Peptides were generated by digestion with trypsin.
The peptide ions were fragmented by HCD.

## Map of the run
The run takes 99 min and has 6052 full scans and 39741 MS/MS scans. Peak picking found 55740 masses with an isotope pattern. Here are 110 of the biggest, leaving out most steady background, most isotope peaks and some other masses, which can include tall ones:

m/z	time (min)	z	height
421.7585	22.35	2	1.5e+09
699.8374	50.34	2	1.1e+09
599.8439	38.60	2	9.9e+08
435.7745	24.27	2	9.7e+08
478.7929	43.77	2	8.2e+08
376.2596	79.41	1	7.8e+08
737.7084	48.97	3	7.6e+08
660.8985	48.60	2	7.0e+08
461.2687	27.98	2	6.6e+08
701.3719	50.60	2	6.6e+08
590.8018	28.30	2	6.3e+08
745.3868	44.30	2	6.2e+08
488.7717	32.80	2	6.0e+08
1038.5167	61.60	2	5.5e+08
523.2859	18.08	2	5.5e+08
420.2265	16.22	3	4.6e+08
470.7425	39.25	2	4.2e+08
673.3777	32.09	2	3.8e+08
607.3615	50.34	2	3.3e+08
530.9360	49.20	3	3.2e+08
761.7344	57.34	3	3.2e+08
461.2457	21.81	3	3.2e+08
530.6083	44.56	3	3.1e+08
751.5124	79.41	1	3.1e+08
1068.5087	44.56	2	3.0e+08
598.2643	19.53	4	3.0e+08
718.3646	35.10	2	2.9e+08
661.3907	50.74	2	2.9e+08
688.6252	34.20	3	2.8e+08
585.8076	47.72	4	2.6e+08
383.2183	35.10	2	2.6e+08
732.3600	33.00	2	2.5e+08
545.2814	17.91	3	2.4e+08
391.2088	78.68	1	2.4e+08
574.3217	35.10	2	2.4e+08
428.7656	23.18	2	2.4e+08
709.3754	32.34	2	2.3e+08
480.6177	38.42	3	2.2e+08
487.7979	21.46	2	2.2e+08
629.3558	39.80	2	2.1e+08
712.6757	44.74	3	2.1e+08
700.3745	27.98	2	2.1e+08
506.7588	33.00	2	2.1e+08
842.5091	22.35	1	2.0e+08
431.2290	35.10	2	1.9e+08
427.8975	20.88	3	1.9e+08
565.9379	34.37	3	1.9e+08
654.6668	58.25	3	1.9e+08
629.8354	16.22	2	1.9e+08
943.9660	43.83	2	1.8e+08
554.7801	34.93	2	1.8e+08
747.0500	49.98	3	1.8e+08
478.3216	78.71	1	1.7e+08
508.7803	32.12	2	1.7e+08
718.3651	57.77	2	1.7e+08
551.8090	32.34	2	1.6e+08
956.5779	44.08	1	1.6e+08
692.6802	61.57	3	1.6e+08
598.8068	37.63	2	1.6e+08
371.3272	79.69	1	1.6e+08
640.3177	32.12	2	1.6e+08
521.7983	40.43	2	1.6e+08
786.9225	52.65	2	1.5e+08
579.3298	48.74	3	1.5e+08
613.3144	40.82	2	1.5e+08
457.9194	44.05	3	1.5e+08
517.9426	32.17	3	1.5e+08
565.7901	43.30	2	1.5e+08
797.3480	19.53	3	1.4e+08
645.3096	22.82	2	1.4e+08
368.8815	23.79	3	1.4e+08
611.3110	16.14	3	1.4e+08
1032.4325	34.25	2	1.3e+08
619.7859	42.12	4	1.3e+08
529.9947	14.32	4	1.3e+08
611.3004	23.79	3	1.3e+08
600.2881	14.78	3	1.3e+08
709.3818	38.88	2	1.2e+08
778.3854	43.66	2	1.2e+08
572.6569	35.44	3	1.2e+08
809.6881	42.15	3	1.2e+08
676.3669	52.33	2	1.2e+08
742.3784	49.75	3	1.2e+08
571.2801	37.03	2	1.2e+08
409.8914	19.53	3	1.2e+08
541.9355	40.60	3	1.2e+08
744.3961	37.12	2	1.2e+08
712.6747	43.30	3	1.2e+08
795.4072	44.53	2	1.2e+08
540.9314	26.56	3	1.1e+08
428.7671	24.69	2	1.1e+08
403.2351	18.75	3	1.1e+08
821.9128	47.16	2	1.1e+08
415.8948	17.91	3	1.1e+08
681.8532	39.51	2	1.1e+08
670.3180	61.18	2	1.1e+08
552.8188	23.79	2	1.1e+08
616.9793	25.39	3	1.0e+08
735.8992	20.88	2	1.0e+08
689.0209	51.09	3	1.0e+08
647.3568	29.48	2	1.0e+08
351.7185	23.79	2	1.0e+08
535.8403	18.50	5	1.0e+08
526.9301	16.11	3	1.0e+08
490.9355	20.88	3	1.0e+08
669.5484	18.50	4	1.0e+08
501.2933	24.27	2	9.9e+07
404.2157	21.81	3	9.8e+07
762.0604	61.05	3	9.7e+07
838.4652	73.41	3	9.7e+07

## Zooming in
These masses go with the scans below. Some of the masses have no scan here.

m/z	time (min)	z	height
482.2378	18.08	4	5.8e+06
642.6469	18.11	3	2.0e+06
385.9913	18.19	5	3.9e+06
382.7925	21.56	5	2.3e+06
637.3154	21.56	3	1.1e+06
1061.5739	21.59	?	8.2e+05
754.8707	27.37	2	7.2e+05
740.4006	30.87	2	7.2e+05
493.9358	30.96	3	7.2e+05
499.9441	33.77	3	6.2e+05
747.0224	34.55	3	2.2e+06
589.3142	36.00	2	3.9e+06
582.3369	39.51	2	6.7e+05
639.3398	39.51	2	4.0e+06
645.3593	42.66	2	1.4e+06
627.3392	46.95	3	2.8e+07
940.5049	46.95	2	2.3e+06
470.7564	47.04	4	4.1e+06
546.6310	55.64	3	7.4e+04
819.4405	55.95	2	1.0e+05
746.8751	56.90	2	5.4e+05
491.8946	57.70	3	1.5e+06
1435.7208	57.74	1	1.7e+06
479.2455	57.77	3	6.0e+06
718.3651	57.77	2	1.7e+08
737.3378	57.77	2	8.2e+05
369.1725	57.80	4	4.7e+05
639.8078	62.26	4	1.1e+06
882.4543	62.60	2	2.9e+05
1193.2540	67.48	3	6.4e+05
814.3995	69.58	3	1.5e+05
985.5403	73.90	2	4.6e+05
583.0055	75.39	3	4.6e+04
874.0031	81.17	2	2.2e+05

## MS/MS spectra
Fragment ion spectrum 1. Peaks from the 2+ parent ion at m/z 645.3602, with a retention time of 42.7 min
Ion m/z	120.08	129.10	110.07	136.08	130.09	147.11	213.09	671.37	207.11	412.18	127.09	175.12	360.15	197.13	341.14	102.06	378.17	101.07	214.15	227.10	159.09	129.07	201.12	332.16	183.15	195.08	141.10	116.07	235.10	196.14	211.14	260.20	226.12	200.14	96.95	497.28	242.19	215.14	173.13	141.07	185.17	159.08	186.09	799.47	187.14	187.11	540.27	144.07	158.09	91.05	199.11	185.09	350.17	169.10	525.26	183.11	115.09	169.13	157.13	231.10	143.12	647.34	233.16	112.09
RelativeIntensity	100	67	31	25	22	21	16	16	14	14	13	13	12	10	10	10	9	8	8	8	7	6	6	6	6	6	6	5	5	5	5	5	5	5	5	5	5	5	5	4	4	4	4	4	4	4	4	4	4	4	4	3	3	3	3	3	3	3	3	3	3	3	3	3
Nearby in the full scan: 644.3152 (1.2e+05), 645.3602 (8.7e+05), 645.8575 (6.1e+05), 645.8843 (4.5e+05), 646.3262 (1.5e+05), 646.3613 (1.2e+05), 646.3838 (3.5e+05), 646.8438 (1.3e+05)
Peaks accounted for: y(1)+ +K (147.11), y(2)+ +L (260.20), y(6)+ (671.37), y(7)+ +K (799.47), b(1)+ +(+42.01)-T (144.07), b(2)+ +S (231.10), b(3)+ +F (378.17), y(1)-H2O+ (129.10), y(1)-NH3+ (130.09), y(2)-H2O+ (242.19), b(2)-H2O+ (213.09), b(3)-H2O+ (360.15), a(1)+ (116.07), a(3)+ (350.17), internal PEN (341.14), internal PENA (412.18), internal PENAL (525.26), imm E (102.06), imm F (120.08)
Likeliest peptide: (+42.01)-TSFLKPENALK
Reliability: very high, 99%
Close rivals: none

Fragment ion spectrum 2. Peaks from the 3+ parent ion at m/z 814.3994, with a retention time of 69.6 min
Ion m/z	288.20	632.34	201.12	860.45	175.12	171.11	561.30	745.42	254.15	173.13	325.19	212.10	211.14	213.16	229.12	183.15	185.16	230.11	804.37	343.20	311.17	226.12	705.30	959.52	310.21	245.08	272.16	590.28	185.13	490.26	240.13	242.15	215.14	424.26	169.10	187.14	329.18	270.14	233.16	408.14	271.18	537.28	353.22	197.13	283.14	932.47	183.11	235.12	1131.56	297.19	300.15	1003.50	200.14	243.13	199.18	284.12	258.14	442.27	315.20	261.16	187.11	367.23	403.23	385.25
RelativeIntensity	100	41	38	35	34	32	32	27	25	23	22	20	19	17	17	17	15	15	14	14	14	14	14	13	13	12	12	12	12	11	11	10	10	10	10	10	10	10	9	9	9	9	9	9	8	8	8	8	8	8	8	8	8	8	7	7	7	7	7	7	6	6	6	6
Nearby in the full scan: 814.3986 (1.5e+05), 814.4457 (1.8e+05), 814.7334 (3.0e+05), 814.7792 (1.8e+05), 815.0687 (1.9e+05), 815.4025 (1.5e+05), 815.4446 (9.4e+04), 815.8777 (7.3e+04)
Peaks accounted for: y(1)+ +R (175.12), y(2)+ +L (288.20), y(3)+ +D (403.23), y(4)+ +S (490.26), y(5)+ +A (561.30), y(6)+ +A (632.34), y(7)+ +L (745.42), y(8)+ +D (860.45), y(9)+ +V (959.52), y(11)+ +GD (1131.56), b(2)+ +AV (171.11), b(3)+ +A (242.15), b(4)+ +S (329.18), b(5)+ +L (442.27), y(2)-NH3+ (271.18), b(4)-H2O+ (311.17), b(5)-H2O+ (424.26), internal SL-CO (173.13), internal SL-H2O (183.11), internal LA (185.13), internal SL (201.12), internal AAS-H2O (212.10), internal ID (229.12), internal AAS (230.11), internal VAS-H2O (240.13), internal DE (245.08), internal ASL-H2O (254.15), internal VAS (258.14), internal ASL (272.16), internal DLA (300.15), internal LAAS (343.20), internal DEY (408.14)
Likeliest peptide: AVASLIDEYFSNGDVDLAASDLR
Reliability: very high, 99%
Close rivals: none

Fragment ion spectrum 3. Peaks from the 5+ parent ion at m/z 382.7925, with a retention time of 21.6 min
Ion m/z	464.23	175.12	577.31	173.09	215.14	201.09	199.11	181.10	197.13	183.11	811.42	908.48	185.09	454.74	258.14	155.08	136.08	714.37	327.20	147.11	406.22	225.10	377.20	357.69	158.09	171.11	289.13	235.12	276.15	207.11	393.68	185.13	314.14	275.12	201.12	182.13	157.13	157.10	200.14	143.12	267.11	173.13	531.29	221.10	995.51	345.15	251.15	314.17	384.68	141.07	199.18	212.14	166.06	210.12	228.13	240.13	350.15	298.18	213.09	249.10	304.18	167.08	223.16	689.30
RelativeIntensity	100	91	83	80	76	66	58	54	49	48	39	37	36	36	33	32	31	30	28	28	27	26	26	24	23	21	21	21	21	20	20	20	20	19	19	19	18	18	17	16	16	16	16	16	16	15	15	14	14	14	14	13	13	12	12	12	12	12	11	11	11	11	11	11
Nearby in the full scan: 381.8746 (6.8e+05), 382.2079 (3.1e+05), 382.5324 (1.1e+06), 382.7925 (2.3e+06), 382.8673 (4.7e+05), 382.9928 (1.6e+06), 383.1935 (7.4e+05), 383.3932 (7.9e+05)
Peaks accounted for: y(1)+ +R (175.12), y(3)+ +AM (377.20), y(4)+ +S (464.23), y(5)+ +L (577.31), y(6)+ +H (714.37), y(6)++ (357.69), y(7)+ +P (811.42), y(7)++ (406.22), y(8)+ +P (908.48), y(8)++ (454.74), y(9)+ +S (995.51), b(2)+ +AE (201.09), b(3)+ +L (314.17), y(1)-NH3+ (158.09), y(2)-NH3+ (289.13), a(2)+ (173.09), internal SP-CO (157.10), internal SP-H2O (167.08), internal PT-CO (171.11), internal LS-CO (173.13), internal PT-H2O (181.10), internal LS-H2O (183.11), internal SP (185.09), internal PT (199.11), internal LS (201.12), internal HL-CO (223.16), internal HS (225.10), internal PH (235.12), internal EH-H2O (249.10), internal HL (251.15), internal EH (267.11), internal HH (275.12), internal PTEHHS (689.30)
Likeliest peptide: AELPTEHHSPPHLSAMR
Reliability: very high, 99%
Close rivals: none

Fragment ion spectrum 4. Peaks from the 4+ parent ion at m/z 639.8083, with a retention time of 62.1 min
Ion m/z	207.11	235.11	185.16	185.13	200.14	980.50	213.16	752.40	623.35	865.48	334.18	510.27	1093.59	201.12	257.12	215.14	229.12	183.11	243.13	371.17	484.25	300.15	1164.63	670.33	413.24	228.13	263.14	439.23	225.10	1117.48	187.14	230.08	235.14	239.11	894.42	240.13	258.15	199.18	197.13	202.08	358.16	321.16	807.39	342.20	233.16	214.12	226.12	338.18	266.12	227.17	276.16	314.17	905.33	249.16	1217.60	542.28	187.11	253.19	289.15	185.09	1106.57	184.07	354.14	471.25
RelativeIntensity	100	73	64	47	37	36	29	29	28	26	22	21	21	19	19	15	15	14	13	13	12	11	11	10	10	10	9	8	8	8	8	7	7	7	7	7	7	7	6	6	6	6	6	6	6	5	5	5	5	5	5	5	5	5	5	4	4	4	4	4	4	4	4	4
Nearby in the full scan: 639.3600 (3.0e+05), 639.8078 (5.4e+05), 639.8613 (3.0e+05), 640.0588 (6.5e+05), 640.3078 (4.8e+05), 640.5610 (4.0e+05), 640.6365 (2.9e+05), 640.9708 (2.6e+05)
Peaks accounted for: y(2)+ +TH (257.12), y(3)+ +N (371.17), y(4)+ +L (484.25), y(5)+ +W (670.33), y(6)+ +H (807.39), y(7)+ +S (894.42), y(9)+ +LV (1106.57), b(2)+ +AY (235.11), b(3)+ +V (334.18), y(2)-H2O+ (239.11), y(3)-NH3+ (354.14), y(10)-NH3+ (1217.60), a(2)+ (207.11)
Likeliest peptide: AYVIVNDSC(+57.02)YHQLVSHWLNTH
Reliability: high, 90%
Close rivals: none

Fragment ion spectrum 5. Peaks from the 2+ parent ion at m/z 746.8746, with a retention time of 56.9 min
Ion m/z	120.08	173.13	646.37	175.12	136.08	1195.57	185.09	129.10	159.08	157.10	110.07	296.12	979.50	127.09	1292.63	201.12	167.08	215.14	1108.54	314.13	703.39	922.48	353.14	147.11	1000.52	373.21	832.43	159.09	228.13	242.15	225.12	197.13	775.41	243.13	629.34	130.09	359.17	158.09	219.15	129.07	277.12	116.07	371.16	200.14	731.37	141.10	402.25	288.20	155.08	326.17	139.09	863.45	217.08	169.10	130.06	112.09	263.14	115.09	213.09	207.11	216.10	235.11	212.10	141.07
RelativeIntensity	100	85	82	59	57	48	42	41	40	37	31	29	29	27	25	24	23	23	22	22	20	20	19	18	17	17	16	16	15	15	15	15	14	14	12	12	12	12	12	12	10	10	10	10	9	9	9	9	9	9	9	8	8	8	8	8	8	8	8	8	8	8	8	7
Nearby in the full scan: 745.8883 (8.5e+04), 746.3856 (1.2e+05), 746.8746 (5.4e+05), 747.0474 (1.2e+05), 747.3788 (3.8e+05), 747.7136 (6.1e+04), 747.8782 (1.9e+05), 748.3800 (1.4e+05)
Peaks accounted for: y(1)+ +R (175.12), y(2)+ +L (288.20), y(3)+ +N (402.25), y(5)+ +PF (646.37), y(6)+ +E (775.41), y(7)+ +F (922.48), y(8)+ +E(+57.02) (1108.54), y(9)+ +S (1195.57), y(10)+ +P (1292.63), b(2)+ +SL (201.12), y(1)-NH3+ (158.09), y(5)-NH3+ (629.34), a(2)+ (173.13), internal PFN (359.17), imm R-NH3 (112.09), imm F (120.08)
Likeliest peptide: SLPSE(+57.02)FEPFNLR
Reliability: low, 45%
Close rivals: SLPSEFE(+57.02)PFNLR - very low, 30%
Same sequence; the site is what is uncertain.

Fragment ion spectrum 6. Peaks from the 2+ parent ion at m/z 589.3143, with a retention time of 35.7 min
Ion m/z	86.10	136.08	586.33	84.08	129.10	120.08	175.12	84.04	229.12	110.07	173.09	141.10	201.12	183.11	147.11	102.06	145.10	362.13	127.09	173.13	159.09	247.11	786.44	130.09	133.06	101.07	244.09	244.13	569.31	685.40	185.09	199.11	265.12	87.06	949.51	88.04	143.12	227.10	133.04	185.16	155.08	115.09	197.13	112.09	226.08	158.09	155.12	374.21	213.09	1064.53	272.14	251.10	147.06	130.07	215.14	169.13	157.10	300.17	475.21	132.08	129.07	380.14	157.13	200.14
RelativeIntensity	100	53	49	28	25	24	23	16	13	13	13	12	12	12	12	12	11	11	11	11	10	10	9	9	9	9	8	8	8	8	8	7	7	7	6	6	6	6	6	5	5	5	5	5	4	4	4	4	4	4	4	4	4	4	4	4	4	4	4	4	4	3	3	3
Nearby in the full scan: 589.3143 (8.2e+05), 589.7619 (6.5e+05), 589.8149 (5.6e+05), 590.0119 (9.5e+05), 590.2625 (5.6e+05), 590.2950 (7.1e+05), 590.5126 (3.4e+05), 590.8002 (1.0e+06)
Peaks accounted for: y(1)+ +R (175.12), y(5)+ (586.33), y(6)+ +V (685.40), y(7)+ +T (786.44), y(8)+ +Y (949.51), y(9)+ +D (1064.53), b(2)+ +ID (229.12), y(1)-NH3+ (158.09), y(2)-NH3+ (272.14), y(5)-NH3+ (569.31), b(4)-H2O+ (475.21), a(2)+ (201.12), internal PS-CO (157.10), internal VP-CO (169.13), internal PS (185.09), internal VP (197.13), internal YT-H2O (247.11), internal YT (265.12), internal DYT-H2O (362.13), internal DYT (380.14), imm L/I (86.10), imm N (87.06), imm D (88.04), imm R-NH3 (112.09), imm Y (136.08)
Likeliest peptide: IDYTVPSINR
Reliability: very high, 99%
Close rivals: none

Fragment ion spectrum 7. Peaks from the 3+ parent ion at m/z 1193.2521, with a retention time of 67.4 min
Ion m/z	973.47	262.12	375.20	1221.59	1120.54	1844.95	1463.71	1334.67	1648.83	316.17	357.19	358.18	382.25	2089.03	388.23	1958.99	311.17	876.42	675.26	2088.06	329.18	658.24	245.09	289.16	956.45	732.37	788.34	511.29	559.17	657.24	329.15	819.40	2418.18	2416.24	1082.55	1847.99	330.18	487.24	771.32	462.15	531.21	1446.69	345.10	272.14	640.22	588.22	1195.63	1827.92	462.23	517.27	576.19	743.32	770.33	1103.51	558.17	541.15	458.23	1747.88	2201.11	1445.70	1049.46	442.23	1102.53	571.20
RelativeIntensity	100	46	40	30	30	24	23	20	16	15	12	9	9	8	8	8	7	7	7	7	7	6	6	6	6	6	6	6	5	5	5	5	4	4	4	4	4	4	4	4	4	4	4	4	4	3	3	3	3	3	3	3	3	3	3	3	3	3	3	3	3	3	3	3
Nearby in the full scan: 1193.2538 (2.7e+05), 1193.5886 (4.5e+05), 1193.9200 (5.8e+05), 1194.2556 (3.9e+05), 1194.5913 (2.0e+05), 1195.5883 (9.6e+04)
Peaks accounted for: y(2)+ +NR (289.16), y(3)+ +V (388.23), y(4)+ +E (517.27), y(6)+ +SQ (732.37), y(7)+ +S (819.40), y(8)+ +G (876.42), y(9)+ +P (973.47), y(9)++ (487.24), y(10)+ +F (1120.54), y(11)+ +T (1221.59), y(12)+ +L (1334.67), y(13)+ +E (1463.71), y(14)+ +K(+57.02) (1648.83), y(15)+ +V (1747.88), y(16)+ +P (1844.95), y(17)+ +N (1958.99), y(18)+ +E (2088.06), y(19)+ +I (2201.11), y(21)+ +SQ (2416.24), b(2)+ +NF (262.12), b(3)+ +L (375.20), b(4)+ +S (462.23), b(10)+ (1049.46), y(2)-NH3+ (272.14), y(9)-NH3+ (956.45), y(10)-H2O+ (1102.53), y(10)-NH3+ (1103.51), y(13)-H2O+ (1445.70), y(13)-NH3+ (1446.69), y(16)-NH3+ (1827.92), b(2)-NH3+ (245.09), b(3)-H2O+ (357.19), b(3)-NH3+ (358.18), internal NPV (311.17), internal DNV (329.15), internal ISQ (329.18), internal DDN (345.10), internal PVK(+57.02) (382.25), internal DNVI (442.23), internal SQIE (458.23), internal PVK(+57.02)E (511.29)
Likeliest peptide: NFLSGSDDNVISQIENPVK(+57.02)ELTFPGSSQEVNR
Reliability: high, 90%
Close rivals: none

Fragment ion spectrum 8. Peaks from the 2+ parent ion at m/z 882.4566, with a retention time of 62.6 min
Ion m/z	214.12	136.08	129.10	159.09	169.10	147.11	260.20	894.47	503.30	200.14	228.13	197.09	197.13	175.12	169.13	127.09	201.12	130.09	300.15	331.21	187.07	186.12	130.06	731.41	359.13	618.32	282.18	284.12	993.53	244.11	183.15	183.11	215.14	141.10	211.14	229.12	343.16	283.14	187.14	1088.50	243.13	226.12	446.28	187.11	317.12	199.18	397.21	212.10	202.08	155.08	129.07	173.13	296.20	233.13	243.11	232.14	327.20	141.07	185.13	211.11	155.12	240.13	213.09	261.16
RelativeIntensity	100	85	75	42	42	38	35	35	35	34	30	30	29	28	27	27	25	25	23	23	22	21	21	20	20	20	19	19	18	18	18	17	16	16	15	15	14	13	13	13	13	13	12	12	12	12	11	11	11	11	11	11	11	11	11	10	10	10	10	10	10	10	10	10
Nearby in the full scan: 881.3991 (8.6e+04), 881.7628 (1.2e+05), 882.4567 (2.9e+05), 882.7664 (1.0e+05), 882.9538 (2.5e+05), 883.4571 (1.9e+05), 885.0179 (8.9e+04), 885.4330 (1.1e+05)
Peaks accounted for: y(1)+ +K (147.11), y(2)+ +L (260.20), y(3)+ +W (446.28), y(4)+ +G (503.30), y(5)+ +D (618.32), y(6)+ +L (731.41), y(7)+ +Y (894.47), y(8)+ +V (993.53), b(2)+ +VN (214.12), b(3)+ +L (327.20), y(1)-H2O+ (129.10), y(1)-NH3+ (130.09), b(2)-NH3+ (197.09), a(2)+ (186.12), internal NLD (343.16), internal DGW (359.13), imm Y (136.08), imm W (159.09)
Likeliest peptide: VNLDSNQVYLDGWLK
Reliability: high, 90%
Close rivals: none

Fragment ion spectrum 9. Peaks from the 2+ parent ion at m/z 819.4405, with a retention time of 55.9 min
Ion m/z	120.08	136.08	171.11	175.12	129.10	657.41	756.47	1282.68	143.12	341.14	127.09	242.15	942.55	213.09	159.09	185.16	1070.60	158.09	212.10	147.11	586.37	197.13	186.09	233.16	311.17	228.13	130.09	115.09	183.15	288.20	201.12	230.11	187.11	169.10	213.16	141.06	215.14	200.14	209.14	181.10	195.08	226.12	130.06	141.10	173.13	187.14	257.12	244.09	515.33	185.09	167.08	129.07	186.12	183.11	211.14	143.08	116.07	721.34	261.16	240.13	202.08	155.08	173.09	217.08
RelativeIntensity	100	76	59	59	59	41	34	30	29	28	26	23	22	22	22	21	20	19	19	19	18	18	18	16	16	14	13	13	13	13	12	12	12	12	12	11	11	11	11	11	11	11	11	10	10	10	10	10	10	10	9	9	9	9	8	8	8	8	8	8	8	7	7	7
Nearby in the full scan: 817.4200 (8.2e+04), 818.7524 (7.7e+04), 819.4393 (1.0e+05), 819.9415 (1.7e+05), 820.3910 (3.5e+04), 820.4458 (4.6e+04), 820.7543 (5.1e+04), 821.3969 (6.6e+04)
Peaks accounted for: y(1)+ +R (175.12), y(2)+ +L (288.20), y(4)+ +VQ (515.33), y(5)+ +A (586.37), y(6)+ +A (657.41), y(7)+ +V (756.47), y(8)+ +W (942.55), y(9)+ +Q (1070.60), y(11)+ +PD (1282.68), b(2)+ +VA (171.11), b(3)+ +A (242.15), y(1)-NH3+ (158.09), a(2)+ (143.12), internal AAN (257.12), internal PDQ (341.14), imm W (159.09)
Likeliest peptide: VAANPDQWVAAVQLR
Reliability: very high, 99%
Close rivals: none

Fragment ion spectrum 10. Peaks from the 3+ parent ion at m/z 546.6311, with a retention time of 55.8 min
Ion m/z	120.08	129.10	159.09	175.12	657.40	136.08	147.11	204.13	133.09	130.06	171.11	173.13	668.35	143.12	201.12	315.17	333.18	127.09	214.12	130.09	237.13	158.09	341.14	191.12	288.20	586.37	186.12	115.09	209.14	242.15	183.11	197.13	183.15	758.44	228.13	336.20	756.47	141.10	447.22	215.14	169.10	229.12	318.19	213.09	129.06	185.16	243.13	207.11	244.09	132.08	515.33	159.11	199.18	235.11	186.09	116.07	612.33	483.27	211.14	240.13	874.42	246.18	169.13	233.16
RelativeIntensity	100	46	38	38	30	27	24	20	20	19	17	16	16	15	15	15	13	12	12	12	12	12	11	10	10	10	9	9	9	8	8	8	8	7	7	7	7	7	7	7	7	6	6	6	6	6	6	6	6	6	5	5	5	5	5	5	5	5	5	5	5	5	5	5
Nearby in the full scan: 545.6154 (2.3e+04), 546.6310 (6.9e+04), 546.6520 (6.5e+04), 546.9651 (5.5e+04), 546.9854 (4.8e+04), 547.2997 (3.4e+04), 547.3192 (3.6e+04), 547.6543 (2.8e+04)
Same neutral mass as scan 9, at another charge and at about the same time. The peaks in common include scan 9's b(2)+, b(3)+, y(1)+, y(2)+, y(4)+, y(5)+, y(6)+ and y(7)+.
Peaks accounted for: y(1)+ +R (175.12), y(2)+ +L (288.20), y(4)+ +VQ (515.33), y(5)+ +A (586.37), y(6)+ +A (657.40), y(7)+ +V (756.47), b(2)+ +VA (171.11), b(3)+ +A (242.15), y(1)-NH3+ (158.09), a(2)+ (143.12), internal PDQ (341.14), imm W (159.09)
Likeliest peptide: VAANPDQWVAAVQLR
Reliability: very high, 99%
Close rivals: none

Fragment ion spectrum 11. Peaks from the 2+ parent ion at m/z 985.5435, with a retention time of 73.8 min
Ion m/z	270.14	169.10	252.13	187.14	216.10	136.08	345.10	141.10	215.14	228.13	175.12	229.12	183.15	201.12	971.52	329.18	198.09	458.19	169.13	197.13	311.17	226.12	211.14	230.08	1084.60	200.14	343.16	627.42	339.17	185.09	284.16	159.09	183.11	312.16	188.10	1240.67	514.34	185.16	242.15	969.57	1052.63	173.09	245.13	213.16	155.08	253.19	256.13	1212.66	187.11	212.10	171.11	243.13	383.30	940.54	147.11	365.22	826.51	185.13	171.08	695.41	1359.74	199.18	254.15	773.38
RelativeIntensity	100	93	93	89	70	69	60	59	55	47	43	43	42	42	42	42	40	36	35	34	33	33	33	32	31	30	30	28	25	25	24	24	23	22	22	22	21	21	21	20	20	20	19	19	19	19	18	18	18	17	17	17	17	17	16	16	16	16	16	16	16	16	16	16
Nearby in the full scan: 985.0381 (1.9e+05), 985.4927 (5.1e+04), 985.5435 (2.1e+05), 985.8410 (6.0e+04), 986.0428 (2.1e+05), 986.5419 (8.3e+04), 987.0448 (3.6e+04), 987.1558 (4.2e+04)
Peaks accounted for: nothing assigned
Likeliest peptide: no confident match

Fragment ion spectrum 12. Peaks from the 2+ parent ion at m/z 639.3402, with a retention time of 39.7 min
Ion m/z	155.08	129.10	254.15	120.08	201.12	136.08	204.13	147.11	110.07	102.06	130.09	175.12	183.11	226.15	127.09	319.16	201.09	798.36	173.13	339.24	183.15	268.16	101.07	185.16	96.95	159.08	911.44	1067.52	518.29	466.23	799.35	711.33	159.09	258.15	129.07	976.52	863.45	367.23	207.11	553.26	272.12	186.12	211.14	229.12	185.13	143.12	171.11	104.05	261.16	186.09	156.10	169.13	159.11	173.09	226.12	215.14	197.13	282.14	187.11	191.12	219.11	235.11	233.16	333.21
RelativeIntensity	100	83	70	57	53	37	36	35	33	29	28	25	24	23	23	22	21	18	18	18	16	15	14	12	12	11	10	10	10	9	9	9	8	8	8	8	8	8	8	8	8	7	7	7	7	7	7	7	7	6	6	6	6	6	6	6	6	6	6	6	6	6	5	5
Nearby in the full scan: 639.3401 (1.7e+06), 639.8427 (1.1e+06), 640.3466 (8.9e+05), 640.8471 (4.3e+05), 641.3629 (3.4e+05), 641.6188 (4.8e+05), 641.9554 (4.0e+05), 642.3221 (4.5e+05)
Peaks accounted for: y(1)+ +K (147.11), y(2)+ +G (204.13), y(3)+ +D (319.16), y(4)+ +F (466.23), y(5)+ +S (553.26), y(7)+ +AS (711.33), y(8)+ +S (798.36), y(9)+ +I (911.44), b(2)+ +IP (211.14), b(3)+ +G (268.16), b(4)+ +V (367.23), y(1)-H2O+ (129.10), y(1)-NH3+ (130.09), y(2)-H2O+ (186.12), y(2)-NH3+ (187.11), a(2)+ (183.15), a(4)+ (339.24), internal PGV (254.15), imm F (120.08)
Likeliest peptide: IPGVISASSFDGK
Reliability: very high, 99%
Close rivals: none

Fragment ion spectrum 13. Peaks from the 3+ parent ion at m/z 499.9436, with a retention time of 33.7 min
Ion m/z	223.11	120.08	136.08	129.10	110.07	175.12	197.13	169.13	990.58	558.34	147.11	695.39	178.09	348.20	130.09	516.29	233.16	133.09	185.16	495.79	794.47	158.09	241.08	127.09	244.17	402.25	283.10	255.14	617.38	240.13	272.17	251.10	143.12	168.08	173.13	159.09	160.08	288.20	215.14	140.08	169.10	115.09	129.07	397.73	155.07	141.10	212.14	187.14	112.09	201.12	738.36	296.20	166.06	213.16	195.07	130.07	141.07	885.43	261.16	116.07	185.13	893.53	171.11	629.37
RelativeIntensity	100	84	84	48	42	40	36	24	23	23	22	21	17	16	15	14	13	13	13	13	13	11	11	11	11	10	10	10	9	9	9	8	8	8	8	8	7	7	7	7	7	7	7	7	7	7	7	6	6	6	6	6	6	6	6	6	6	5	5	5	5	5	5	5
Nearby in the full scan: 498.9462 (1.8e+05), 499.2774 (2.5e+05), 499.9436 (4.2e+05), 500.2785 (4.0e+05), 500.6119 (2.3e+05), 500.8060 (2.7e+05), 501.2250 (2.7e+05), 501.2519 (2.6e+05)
Peaks accounted for: y(1)+ +R (175.12), y(2)+ +L (288.20), y(4)+ +GG (402.25), y(6)+ +GV (558.34), y(7)+ +H (695.39), y(7)++ (348.20), y(8)+ +V (794.47), y(8)++ (397.73), y(9)+ +V (893.53), y(10)+ +P (990.58), y(10)++ (495.79), b(2)+ +SY (251.10), y(1)-NH3+ (158.09), a(2)+ (223.11), internal GL-CO (143.12), internal VP-CO (169.13), internal GL (171.11), internal TV-CO (173.13), internal VP (197.13), internal TV (201.12), internal VPV (296.20), imm H (110.07), imm R-NH3 (112.09), imm Y (136.08)
Likeliest peptide: SYGTVPVVHGVGGLR
Reliability: very high, 99%
Close rivals: none

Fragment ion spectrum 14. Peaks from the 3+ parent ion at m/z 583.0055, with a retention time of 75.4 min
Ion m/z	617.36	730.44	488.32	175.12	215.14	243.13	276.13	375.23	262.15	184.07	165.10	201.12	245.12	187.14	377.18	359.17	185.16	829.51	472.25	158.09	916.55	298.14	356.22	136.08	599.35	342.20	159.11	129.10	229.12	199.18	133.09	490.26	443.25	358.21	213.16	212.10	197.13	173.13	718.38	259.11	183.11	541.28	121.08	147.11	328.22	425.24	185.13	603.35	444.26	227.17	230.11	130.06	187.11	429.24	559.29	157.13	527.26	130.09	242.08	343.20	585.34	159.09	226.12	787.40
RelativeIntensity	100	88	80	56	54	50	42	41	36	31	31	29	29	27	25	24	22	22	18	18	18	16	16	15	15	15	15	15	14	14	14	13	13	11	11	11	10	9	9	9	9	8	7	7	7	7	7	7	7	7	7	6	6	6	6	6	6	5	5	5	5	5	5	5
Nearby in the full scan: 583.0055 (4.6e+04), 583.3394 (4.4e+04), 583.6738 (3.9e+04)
Peaks accounted for: y(1)+ +R (175.12), y(2)+ +S (262.15), y(3)+ +L (375.23), y(4)+ +I (488.32), y(5)+ +E (617.36), y(6)+ +I (730.44), y(7)+ +V (829.51), y(8)+ +S (916.55), b(2)+ +FQ (276.13), b(3)+ +T (377.18), b(4)+ +L (490.26), b(5)+ +I (603.35), b(6)+ +D (718.38), y(1)-NH3+ (158.09), y(2)-NH3+ (245.12), y(3)-NH3+ (358.21), y(5)-H2O+ (599.35), b(2)-NH3+ (259.11), b(3)-H2O+ (359.17), b(4)-H2O+ (472.25), b(5)-H2O+ (585.34), internal SV-CO (159.11), internal LS-CO (173.13), internal LS-H2O (183.11), internal VI-CO (185.16), internal SV (187.11), internal TL-CO (187.14), internal TL-H2O (197.13), internal LI-CO (199.18), internal LS (201.12), internal QT-H2O (212.10), internal VI (213.16), internal TL (215.14), internal LI (227.17), internal ID (229.12), internal QT (230.11), internal IE (243.13), internal TLI (328.22), internal LID (342.20), internal QTL (343.20), internal IEI (356.22), internal IDLS (429.24), internal TLID (443.25)
Likeliest peptide: FQTLIDLSVIEILSR
Reliability: very high, 99%
Close rivals: none

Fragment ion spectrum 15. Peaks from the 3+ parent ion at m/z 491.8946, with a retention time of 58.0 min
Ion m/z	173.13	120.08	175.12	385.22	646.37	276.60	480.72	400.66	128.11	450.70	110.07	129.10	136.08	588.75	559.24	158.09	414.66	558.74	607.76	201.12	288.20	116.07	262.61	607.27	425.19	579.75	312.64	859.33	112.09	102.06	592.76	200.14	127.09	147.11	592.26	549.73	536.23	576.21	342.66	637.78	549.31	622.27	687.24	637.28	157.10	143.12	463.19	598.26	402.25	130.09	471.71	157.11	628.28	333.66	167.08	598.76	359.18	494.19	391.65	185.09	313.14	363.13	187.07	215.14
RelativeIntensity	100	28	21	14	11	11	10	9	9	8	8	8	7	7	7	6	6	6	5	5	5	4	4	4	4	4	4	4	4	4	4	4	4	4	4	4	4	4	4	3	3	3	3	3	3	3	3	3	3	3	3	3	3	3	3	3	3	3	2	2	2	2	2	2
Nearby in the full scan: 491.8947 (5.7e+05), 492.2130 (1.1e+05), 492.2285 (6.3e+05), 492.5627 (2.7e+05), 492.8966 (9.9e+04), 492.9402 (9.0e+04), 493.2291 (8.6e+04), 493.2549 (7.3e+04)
Peaks accounted for: y(1)+ +R (175.12), y(2)+ +L (288.20), y(3)+ +N (402.25), y(4)+ +F (549.31), y(5)+ +P (646.37), y(7)++ +FE(+37.95) (480.72), y(9)++ +SE (588.75), y(10)++ +P (637.28), y(10)+++ (425.19), b(2)+ +SL (201.12), y(1)-H2O+ (157.11), y(1)-NH3+ (158.09), y(3)-NH3+ (385.22), y(7)-H2O++ (471.71), y(8)-H2O++ (536.23), y(9)-H2O++ (579.75), y(10)-H2O++ (628.28), a(2)+ (173.13), internal PS-CO (157.10), internal PS-H2O (167.08), internal PS (185.09), imm E (102.06), imm R-NH3 (112.09), imm F (120.08), y(10)++ 13C (637.78)
Likeliest peptide: SLPSEFEPFNLR plus a calcium ion in place of two protons (+37.947 Da), site not determined
Reliability: high, 90%
Close rivals: none

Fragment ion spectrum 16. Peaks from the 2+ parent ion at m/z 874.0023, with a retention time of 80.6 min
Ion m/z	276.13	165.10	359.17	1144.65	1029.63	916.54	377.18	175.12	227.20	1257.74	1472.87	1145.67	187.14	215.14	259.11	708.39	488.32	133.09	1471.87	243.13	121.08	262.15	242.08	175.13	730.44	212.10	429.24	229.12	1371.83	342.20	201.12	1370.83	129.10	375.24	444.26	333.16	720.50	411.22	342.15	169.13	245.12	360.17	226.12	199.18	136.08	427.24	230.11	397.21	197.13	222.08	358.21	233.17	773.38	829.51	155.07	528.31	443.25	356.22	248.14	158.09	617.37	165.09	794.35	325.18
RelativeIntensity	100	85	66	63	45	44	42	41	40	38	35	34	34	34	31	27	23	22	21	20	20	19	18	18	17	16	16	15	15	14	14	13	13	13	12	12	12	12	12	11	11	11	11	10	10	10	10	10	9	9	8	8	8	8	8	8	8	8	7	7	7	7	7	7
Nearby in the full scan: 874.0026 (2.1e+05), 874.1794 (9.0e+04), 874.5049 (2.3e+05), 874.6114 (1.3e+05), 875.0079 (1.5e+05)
Same neutral mass as scan 14, in a different charge state, but 5 min later. The peaks in common include that scan's b(3)+, y(1)+, y(2)+, y(3)+, y(4)+, y(6)+, y(7)+ and y(8)+.
Peaks accounted for: y(1)+ +R (175.12), y(2)+ +S (262.15), y(3)+ +L (375.24), y(4)+ +I (488.32), y(6)+ +IE (730.44), y(7)+ +V (829.51), y(8)+ +S (916.54), y(9)+ +L (1029.63), y(10)+ +D (1144.65), y(11)+ +I (1257.74), y(12)+ +L (1370.83), y(13)+ +T (1471.87), b(2)+ +FQ (276.13), b(3)+ +T (377.18), y(1)-NH3+ (158.09), y(2)-NH3+ (245.12), y(3)-NH3+ (358.21), b(2)-NH3+ (259.11), b(3)-H2O+ (359.17), a(2)+ (248.14), internal TL-CO (187.14), internal TL-H2O (197.13), internal LS (201.12), internal QT-H2O (212.10), internal TL (215.14), internal ID (229.12), internal QT (230.11), internal IE (243.13), internal LID (342.20), internal IEI (356.22), internal IDLS (429.24), internal TLID (443.25), y(12)+ 13C (1371.83), y(13)+ 13C (1472.87)
Likeliest peptide: FQTLIDLSVIEILSR
Reliability: very high, 99%
Close rivals: none

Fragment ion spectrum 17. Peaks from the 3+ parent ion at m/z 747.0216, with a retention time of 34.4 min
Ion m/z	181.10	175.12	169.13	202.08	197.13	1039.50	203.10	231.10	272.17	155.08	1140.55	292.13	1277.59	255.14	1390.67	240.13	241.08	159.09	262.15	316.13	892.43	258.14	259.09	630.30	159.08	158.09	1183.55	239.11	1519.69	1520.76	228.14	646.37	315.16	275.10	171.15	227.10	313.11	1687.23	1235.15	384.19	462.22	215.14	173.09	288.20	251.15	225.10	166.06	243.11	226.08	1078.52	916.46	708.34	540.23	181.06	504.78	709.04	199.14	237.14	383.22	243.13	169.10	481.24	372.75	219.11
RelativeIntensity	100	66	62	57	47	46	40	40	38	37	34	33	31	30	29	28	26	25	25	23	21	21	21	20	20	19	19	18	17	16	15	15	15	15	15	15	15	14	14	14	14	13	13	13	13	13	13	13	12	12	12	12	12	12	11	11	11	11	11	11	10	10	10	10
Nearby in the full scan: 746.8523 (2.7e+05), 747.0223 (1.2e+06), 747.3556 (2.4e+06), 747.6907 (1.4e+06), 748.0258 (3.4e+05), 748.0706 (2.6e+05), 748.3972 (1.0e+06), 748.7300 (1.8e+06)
Peaks accounted for: y(1)+ +R (175.12), y(2)+ +P (272.17), y(7)+ (892.43), y(8)+ +F (1039.50), y(9)+ +T (1140.55), y(10)+ +H (1277.59), b(2)+ +YQ (292.13), y(1)-NH3+ (158.09), y(2)-NH3+ (255.14), y(10)-H2O++ (630.30), b(2)-NH3+ (275.10), b(10)-NH3+ (1183.55), internal SNI (315.16), internal NSN (316.13), internal EIHT (481.24)
Likeliest peptide: YQNSNIEIHTFNQSQYPR
Reliability: high, 90%
Close rivals: none

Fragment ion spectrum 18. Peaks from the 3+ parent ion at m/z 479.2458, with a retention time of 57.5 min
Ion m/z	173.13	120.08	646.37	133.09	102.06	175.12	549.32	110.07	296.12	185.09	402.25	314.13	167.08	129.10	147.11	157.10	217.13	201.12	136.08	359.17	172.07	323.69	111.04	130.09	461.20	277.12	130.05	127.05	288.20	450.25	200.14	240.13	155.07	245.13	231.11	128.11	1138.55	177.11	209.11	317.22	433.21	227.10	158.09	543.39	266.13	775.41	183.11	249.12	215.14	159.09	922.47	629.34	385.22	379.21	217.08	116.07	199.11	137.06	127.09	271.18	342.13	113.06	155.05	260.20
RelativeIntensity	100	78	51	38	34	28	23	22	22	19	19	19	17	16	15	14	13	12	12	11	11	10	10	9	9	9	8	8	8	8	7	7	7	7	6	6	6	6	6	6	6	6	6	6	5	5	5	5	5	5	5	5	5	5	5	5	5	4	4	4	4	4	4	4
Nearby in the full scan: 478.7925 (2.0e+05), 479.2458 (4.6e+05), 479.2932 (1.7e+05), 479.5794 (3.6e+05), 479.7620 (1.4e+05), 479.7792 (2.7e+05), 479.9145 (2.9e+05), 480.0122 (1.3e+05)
Relative to scan 15, this peptide measures about 37.95 Da lighter. Shared peaks include that scan's b(2)+, y(1)+, y(2)+, y(3)+, y(4)+ and y(5)+.
Peaks accounted for: y(1)+ +R (175.12), y(2)+ +L (288.20), y(3)+ +N (402.25), y(4)+ +F (549.32), y(5)+ +P (646.37), y(5)++ (323.69), y(6)+ +E (775.41), y(7)+ +F (922.47), y(9)+ +SE (1138.55), b(2)+ +SL (201.12), y(1)-NH3+ (158.09), y(2)-NH3+ (271.18), y(3)-NH3+ (385.22), y(5)-NH3+ (629.34), b(2)-H2O+ (183.11), a(2)+ (173.13), internal PS-CO (157.10), internal PS-H2O (167.08), internal PS (185.09), internal EP-CO (199.11), internal SE (217.08), internal PF-CO (217.13), internal EP (227.10), internal PF (245.13), internal EF-CO (249.12), internal EF (277.12), internal PSE-H2O (296.12), internal PSE (314.13), internal PFN (359.17), internal PSEF (461.20), imm E (102.06), imm F (120.08)
Likeliest peptide: SLPSEFEPFNLR
Reliability: very high, 99%
Close rivals: none

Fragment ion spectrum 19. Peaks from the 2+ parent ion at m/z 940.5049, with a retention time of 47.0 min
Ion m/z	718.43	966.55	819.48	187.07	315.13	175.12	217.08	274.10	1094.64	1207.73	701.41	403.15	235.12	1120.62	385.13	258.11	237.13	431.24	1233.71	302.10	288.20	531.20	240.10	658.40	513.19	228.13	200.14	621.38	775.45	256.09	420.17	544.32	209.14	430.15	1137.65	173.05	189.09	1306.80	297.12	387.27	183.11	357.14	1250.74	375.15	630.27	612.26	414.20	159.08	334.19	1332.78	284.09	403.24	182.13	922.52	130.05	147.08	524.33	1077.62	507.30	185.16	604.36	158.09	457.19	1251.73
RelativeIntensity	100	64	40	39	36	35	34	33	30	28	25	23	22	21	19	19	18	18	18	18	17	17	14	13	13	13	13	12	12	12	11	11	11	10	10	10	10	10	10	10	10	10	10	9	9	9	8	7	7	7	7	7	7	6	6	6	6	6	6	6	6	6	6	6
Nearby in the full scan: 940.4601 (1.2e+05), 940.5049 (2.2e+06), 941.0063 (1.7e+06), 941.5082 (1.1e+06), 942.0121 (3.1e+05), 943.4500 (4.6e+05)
Peaks accounted for: y(1)+ +R (175.12), y(2)+ +I (288.20), y(3)+ +V (387.27), y(4)+ +H (524.33), y(5)+ +P (621.38), y(6)+ +P (718.43), y(7)+ +T (819.48), y(8)+ +F (966.55), y(9)+ +K(+43.01) (1137.65), y(10)+ +L (1250.74), b(2)+ +TD (217.08), b(3)+ +G (274.10), b(4)+ +E (403.15), b(5)+ +Q (531.20), b(6)+ +V (630.27), y(1)-NH3+ (158.09), y(4)-NH3+ (507.30), y(5)-NH3+ (604.36), y(6)-NH3+ (701.41), y(9)-NH3+ (1120.62), y(10)-NH3+ (1233.71), y(11)-NH3+ (1332.78), b(3)-H2O+ (256.09), b(4)-H2O+ (385.13), b(5)-H2O+ (513.19), b(6)-H2O+ (612.26), a(2)+ (189.09), a(4)+ (375.15), internal GE-CO (159.08), internal DG (173.05), internal GE (187.07), internal QV-CO (200.14), internal HV-CO (209.14), internal QV (228.13), internal PH (235.12), internal HV (237.13), internal EQ-H2O (240.10), internal EQ (258.11), internal DGE-H2O (284.09), internal GEQ-H2O (297.12), internal DGE (302.10), internal GEQ (315.13), internal PHV (334.19), internal GEQV (414.20), internal DGEQ (430.15), internal PPHV (431.24), internal PPHVI (544.32)
Likeliest peptide: TDGEQVLK(+43.01)FTPPHVIR
Reliability: high, 90%
Close rivals: none

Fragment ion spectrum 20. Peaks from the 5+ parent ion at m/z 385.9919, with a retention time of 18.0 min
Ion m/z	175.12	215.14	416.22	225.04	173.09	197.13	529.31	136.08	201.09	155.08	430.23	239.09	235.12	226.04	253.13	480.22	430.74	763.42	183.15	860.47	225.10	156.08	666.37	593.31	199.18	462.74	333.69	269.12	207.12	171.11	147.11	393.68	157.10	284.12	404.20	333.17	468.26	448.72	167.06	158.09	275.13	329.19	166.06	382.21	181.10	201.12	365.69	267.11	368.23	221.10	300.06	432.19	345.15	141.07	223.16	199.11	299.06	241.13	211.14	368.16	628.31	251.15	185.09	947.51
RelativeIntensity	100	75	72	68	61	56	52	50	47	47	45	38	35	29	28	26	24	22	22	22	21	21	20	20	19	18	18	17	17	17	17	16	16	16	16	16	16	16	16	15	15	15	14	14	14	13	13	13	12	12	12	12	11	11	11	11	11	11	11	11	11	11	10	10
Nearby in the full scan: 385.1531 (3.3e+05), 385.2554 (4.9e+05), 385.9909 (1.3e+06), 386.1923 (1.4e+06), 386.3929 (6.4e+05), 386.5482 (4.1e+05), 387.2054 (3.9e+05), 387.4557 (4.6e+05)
Compared with scan 3, this peptide measures about 16.00 Da heavier. Recurring here: that scan's b(2)+ and y(1)+. Moved by the same mass, divided by the ion's charge: that scan's y(4)+ to 480.22, y(5)+ to 593.31, y(6)++ to 365.69, y(8)++ to 462.74.
Peaks accounted for: y(1)+ +R (175.12), y(4)+ +SAM(+15.99) (480.22), y(5)+ +L (593.31), y(6)++ +H (365.69), y(8)++ +PP (462.74), b(2)+ +AE (201.09), y(1)-NH3+ (158.09), y(3)-CH4SO+ (329.19), y(4)-CH4SO+ (416.22), y(5)-CH4SO+ (529.31), y(6)-CH4SO+ (666.37), y(6)-CH4SO++ (333.69), y(7)-CH4SO+ (763.42), y(8)-CH4SO+ (860.47), y(8)-CH4SO++ (430.74), y(9)-CH4SO+ (947.51), a(2)+ (173.09)
Likeliest peptide: AELPTEHHSPPHLSAM(+15.99)R
Reliability: high, 90%
Close rivals: none

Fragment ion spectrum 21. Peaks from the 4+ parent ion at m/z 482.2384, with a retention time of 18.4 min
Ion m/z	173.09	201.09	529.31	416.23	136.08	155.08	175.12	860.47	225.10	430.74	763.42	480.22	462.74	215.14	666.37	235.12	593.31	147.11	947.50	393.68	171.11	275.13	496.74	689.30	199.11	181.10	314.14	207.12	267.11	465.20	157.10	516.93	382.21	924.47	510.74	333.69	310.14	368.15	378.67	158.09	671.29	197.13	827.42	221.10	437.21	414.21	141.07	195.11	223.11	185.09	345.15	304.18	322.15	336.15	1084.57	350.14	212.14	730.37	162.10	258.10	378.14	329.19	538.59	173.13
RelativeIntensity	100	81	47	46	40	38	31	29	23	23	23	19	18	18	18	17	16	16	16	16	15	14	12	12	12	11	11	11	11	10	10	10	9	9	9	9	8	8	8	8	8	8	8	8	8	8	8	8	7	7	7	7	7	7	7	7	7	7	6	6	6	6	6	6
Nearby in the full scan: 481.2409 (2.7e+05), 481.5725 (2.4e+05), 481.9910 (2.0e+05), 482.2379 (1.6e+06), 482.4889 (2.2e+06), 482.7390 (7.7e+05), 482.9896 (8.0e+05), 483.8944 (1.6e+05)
The same neutral mass as scan 20, in a different charge state and at about the same time. The peaks in common include that scan's b(2)+, y(1)+, y(4)+, y(5)+ and y(8)++.
Peaks accounted for: y(1)+ +R (175.12), y(2)+ +M(+15.99) (322.15), y(4)+ +SA (480.22), y(5)+ +L (593.31), y(6)+ +H (730.37), y(7)+ +P (827.42), y(7)++ (414.21), y(8)+ +P (924.47), y(8)++ (462.74), b(2)+ +AE (201.09), y(1)-NH3+ (158.09), y(3)-CH4SO+ (329.19), y(4)-CH4SO+ (416.23), y(5)-CH4SO+ (529.31), y(6)-CH4SO+ (666.37), y(7)-CH4SO+ (763.42), y(7)-CH4SO++ (382.21), y(8)-CH4SO+ (860.47), y(8)-CH4SO++ (430.74), y(9)-CH4SO+ (947.50), y(10)-CH4SO+ (1084.57), a(2)+ (173.09), internal TEH-H2O (350.14), internal TEH (368.15), internal PTEHHS (689.30)
Likeliest peptide: AELPTEHHSPPHLSAM(+15.99)R
Reliability: very high, 99%
Close rivals: none

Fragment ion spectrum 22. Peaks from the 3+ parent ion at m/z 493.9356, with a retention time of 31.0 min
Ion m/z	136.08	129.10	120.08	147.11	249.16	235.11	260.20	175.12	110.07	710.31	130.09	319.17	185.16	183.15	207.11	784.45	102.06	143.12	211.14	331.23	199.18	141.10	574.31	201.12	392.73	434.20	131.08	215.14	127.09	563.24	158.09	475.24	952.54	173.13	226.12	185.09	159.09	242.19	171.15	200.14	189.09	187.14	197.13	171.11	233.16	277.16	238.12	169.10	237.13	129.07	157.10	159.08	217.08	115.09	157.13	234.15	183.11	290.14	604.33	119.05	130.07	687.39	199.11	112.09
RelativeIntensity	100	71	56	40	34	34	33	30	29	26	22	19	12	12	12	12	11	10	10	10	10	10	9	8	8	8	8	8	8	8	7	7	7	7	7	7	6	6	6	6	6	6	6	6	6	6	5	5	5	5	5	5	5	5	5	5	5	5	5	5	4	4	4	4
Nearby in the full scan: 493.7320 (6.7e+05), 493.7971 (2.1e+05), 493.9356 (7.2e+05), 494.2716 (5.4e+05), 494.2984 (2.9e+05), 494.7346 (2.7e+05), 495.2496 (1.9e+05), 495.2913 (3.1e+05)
Peaks accounted for: y(1)+ +R (175.12), y(3)+ +HY (475.24), y(4)+ +V (574.31), y(5)+ +L (687.39), y(6)+ +P (784.45), y(6)++ (392.73), y(8)+ +PA (952.54), b(2)+ +LP (211.14), y(1)-NH3+ (158.09), a(2)+ (183.15), imm E (102.06), imm H (110.07), imm R-NH3 (112.09), imm Y (136.08)
Likeliest peptide: LPSETPAPLVHYR
Reliability: high, 90%
Close rivals: none

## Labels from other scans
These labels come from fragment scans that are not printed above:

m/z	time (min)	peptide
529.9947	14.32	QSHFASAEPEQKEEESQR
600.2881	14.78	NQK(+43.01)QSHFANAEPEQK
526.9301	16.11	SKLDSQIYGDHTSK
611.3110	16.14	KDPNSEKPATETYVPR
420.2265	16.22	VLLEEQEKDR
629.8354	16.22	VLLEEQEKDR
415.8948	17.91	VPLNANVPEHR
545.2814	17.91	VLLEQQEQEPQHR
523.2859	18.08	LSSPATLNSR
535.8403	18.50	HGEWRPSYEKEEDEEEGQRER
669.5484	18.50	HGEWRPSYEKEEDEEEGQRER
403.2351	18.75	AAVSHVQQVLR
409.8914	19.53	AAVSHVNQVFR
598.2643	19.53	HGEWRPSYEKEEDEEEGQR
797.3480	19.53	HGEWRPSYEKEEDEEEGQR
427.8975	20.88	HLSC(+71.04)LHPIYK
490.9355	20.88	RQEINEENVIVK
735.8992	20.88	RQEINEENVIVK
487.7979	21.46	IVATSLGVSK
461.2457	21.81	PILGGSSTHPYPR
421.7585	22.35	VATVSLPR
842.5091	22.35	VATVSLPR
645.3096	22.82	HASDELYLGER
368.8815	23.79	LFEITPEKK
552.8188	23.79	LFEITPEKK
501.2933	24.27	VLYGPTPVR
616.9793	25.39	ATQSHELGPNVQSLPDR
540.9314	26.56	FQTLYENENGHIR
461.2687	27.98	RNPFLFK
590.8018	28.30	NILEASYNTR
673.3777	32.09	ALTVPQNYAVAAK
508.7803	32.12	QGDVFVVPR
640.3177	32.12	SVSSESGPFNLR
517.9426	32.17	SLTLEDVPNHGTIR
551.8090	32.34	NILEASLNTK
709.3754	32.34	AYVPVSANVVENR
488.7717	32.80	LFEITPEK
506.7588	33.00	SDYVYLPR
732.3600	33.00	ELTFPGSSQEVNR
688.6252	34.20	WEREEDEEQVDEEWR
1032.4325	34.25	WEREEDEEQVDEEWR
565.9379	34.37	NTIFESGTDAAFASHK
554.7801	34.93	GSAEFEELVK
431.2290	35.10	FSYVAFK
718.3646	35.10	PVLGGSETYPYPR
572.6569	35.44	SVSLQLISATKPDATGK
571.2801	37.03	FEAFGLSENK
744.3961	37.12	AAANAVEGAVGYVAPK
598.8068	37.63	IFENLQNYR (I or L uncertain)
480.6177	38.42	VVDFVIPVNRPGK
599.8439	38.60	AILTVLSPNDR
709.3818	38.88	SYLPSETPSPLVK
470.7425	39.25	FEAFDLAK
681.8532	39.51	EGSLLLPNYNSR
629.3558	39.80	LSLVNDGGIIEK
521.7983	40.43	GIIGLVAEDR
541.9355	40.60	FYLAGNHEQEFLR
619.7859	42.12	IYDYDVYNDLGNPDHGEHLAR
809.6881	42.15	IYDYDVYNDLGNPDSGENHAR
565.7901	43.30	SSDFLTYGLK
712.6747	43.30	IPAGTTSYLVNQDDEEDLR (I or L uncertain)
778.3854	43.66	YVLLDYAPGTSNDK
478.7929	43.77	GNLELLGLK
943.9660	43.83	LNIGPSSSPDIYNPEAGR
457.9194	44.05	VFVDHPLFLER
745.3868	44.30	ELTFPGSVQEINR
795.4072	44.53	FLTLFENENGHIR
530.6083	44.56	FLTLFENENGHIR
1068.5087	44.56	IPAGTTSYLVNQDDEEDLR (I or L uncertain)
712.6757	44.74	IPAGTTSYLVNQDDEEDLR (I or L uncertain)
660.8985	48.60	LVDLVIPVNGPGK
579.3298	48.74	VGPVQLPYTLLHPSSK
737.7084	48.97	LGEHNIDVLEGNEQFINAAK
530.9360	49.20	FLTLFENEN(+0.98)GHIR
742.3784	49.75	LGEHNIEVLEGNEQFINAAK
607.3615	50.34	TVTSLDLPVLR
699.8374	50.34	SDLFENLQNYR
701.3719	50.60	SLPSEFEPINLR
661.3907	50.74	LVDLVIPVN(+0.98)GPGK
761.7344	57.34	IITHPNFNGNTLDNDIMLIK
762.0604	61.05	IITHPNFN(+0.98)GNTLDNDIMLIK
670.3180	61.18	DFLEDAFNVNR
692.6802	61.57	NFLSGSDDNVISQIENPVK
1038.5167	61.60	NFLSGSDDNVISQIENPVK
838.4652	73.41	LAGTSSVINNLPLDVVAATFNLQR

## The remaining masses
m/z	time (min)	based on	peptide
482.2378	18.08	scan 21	AELPTEHHSPPHLSAM(+15.99)R
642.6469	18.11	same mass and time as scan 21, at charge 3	AELPTEHHSPPHLSAM(+15.99)R
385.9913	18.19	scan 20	AELPTEHHSPPHLSAM(+15.99)R
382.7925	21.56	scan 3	AELPTEHHSPPHLSAMR
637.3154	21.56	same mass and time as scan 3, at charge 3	AELPTEHHSPPHLSAMR
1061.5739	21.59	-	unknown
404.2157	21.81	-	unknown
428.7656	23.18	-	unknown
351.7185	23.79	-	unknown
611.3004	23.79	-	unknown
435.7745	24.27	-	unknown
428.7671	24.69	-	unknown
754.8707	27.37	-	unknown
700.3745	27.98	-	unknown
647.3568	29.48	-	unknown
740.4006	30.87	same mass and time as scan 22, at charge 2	LPSETPAPLVHYR
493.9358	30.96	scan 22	LPSETPAPLVHYR
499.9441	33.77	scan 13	SYGTVPVVHGVGGLR
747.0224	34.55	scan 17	YQNSNIEIHTFNQSQYPR
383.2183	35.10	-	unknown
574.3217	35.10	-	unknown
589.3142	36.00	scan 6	IDYTVPSINR
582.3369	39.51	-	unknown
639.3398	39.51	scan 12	IPGVISASSFDGK
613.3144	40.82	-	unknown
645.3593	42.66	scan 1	(+42.01)-TSFLKPENALK
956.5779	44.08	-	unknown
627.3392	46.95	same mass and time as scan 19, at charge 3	TDGEQVLK(+43.01)FTPPHVIR
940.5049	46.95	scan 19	TDGEQVLK(+43.01)FTPPHVIR
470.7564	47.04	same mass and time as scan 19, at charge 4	TDGEQVLK(+43.01)FTPPHVIR
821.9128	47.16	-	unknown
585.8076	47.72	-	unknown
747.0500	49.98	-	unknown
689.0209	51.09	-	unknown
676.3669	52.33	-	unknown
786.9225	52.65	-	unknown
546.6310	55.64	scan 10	VAANPDQWVAAVQLR
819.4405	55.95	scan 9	VAANPDQWVAAVQLR
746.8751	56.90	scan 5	SLPSE(+57.02)FEPFNLR (only a guess)
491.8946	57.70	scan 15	SLPSEFEPFNLR plus a calcium ion in place of two protons (+37.947 Da), site not determined
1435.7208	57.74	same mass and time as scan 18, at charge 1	SLPSEFEPFNLR
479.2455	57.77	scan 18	SLPSEFEPFNLR
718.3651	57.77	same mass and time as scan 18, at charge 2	SLPSEFEPFNLR
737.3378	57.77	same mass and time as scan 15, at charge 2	SLPSEFEPFNLR, carrying a calcium ion in place of two protons (+37.947 Da) at an undetermined site
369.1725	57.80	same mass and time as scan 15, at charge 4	SLPSEFEPFNLR + a calcium ion in place of two protons (+37.947 Da) (site open)
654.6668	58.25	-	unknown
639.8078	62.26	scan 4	AYVIVNDSC(+57.02)YHQLVSHWLNTH
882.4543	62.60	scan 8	VNLDSNQVYLDGWLK
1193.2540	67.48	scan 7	NFLSGSDDNVISQIENPVK(+57.02)ELTFPGSSQEVNR
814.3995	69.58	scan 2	AVASLIDEYFSNGDVDLAASDLR
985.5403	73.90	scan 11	unknown
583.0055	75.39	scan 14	FQTLIDLSVIEILSR
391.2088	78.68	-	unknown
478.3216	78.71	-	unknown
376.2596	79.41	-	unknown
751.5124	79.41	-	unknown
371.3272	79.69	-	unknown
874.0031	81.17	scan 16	FQTLIDLSVIEILSR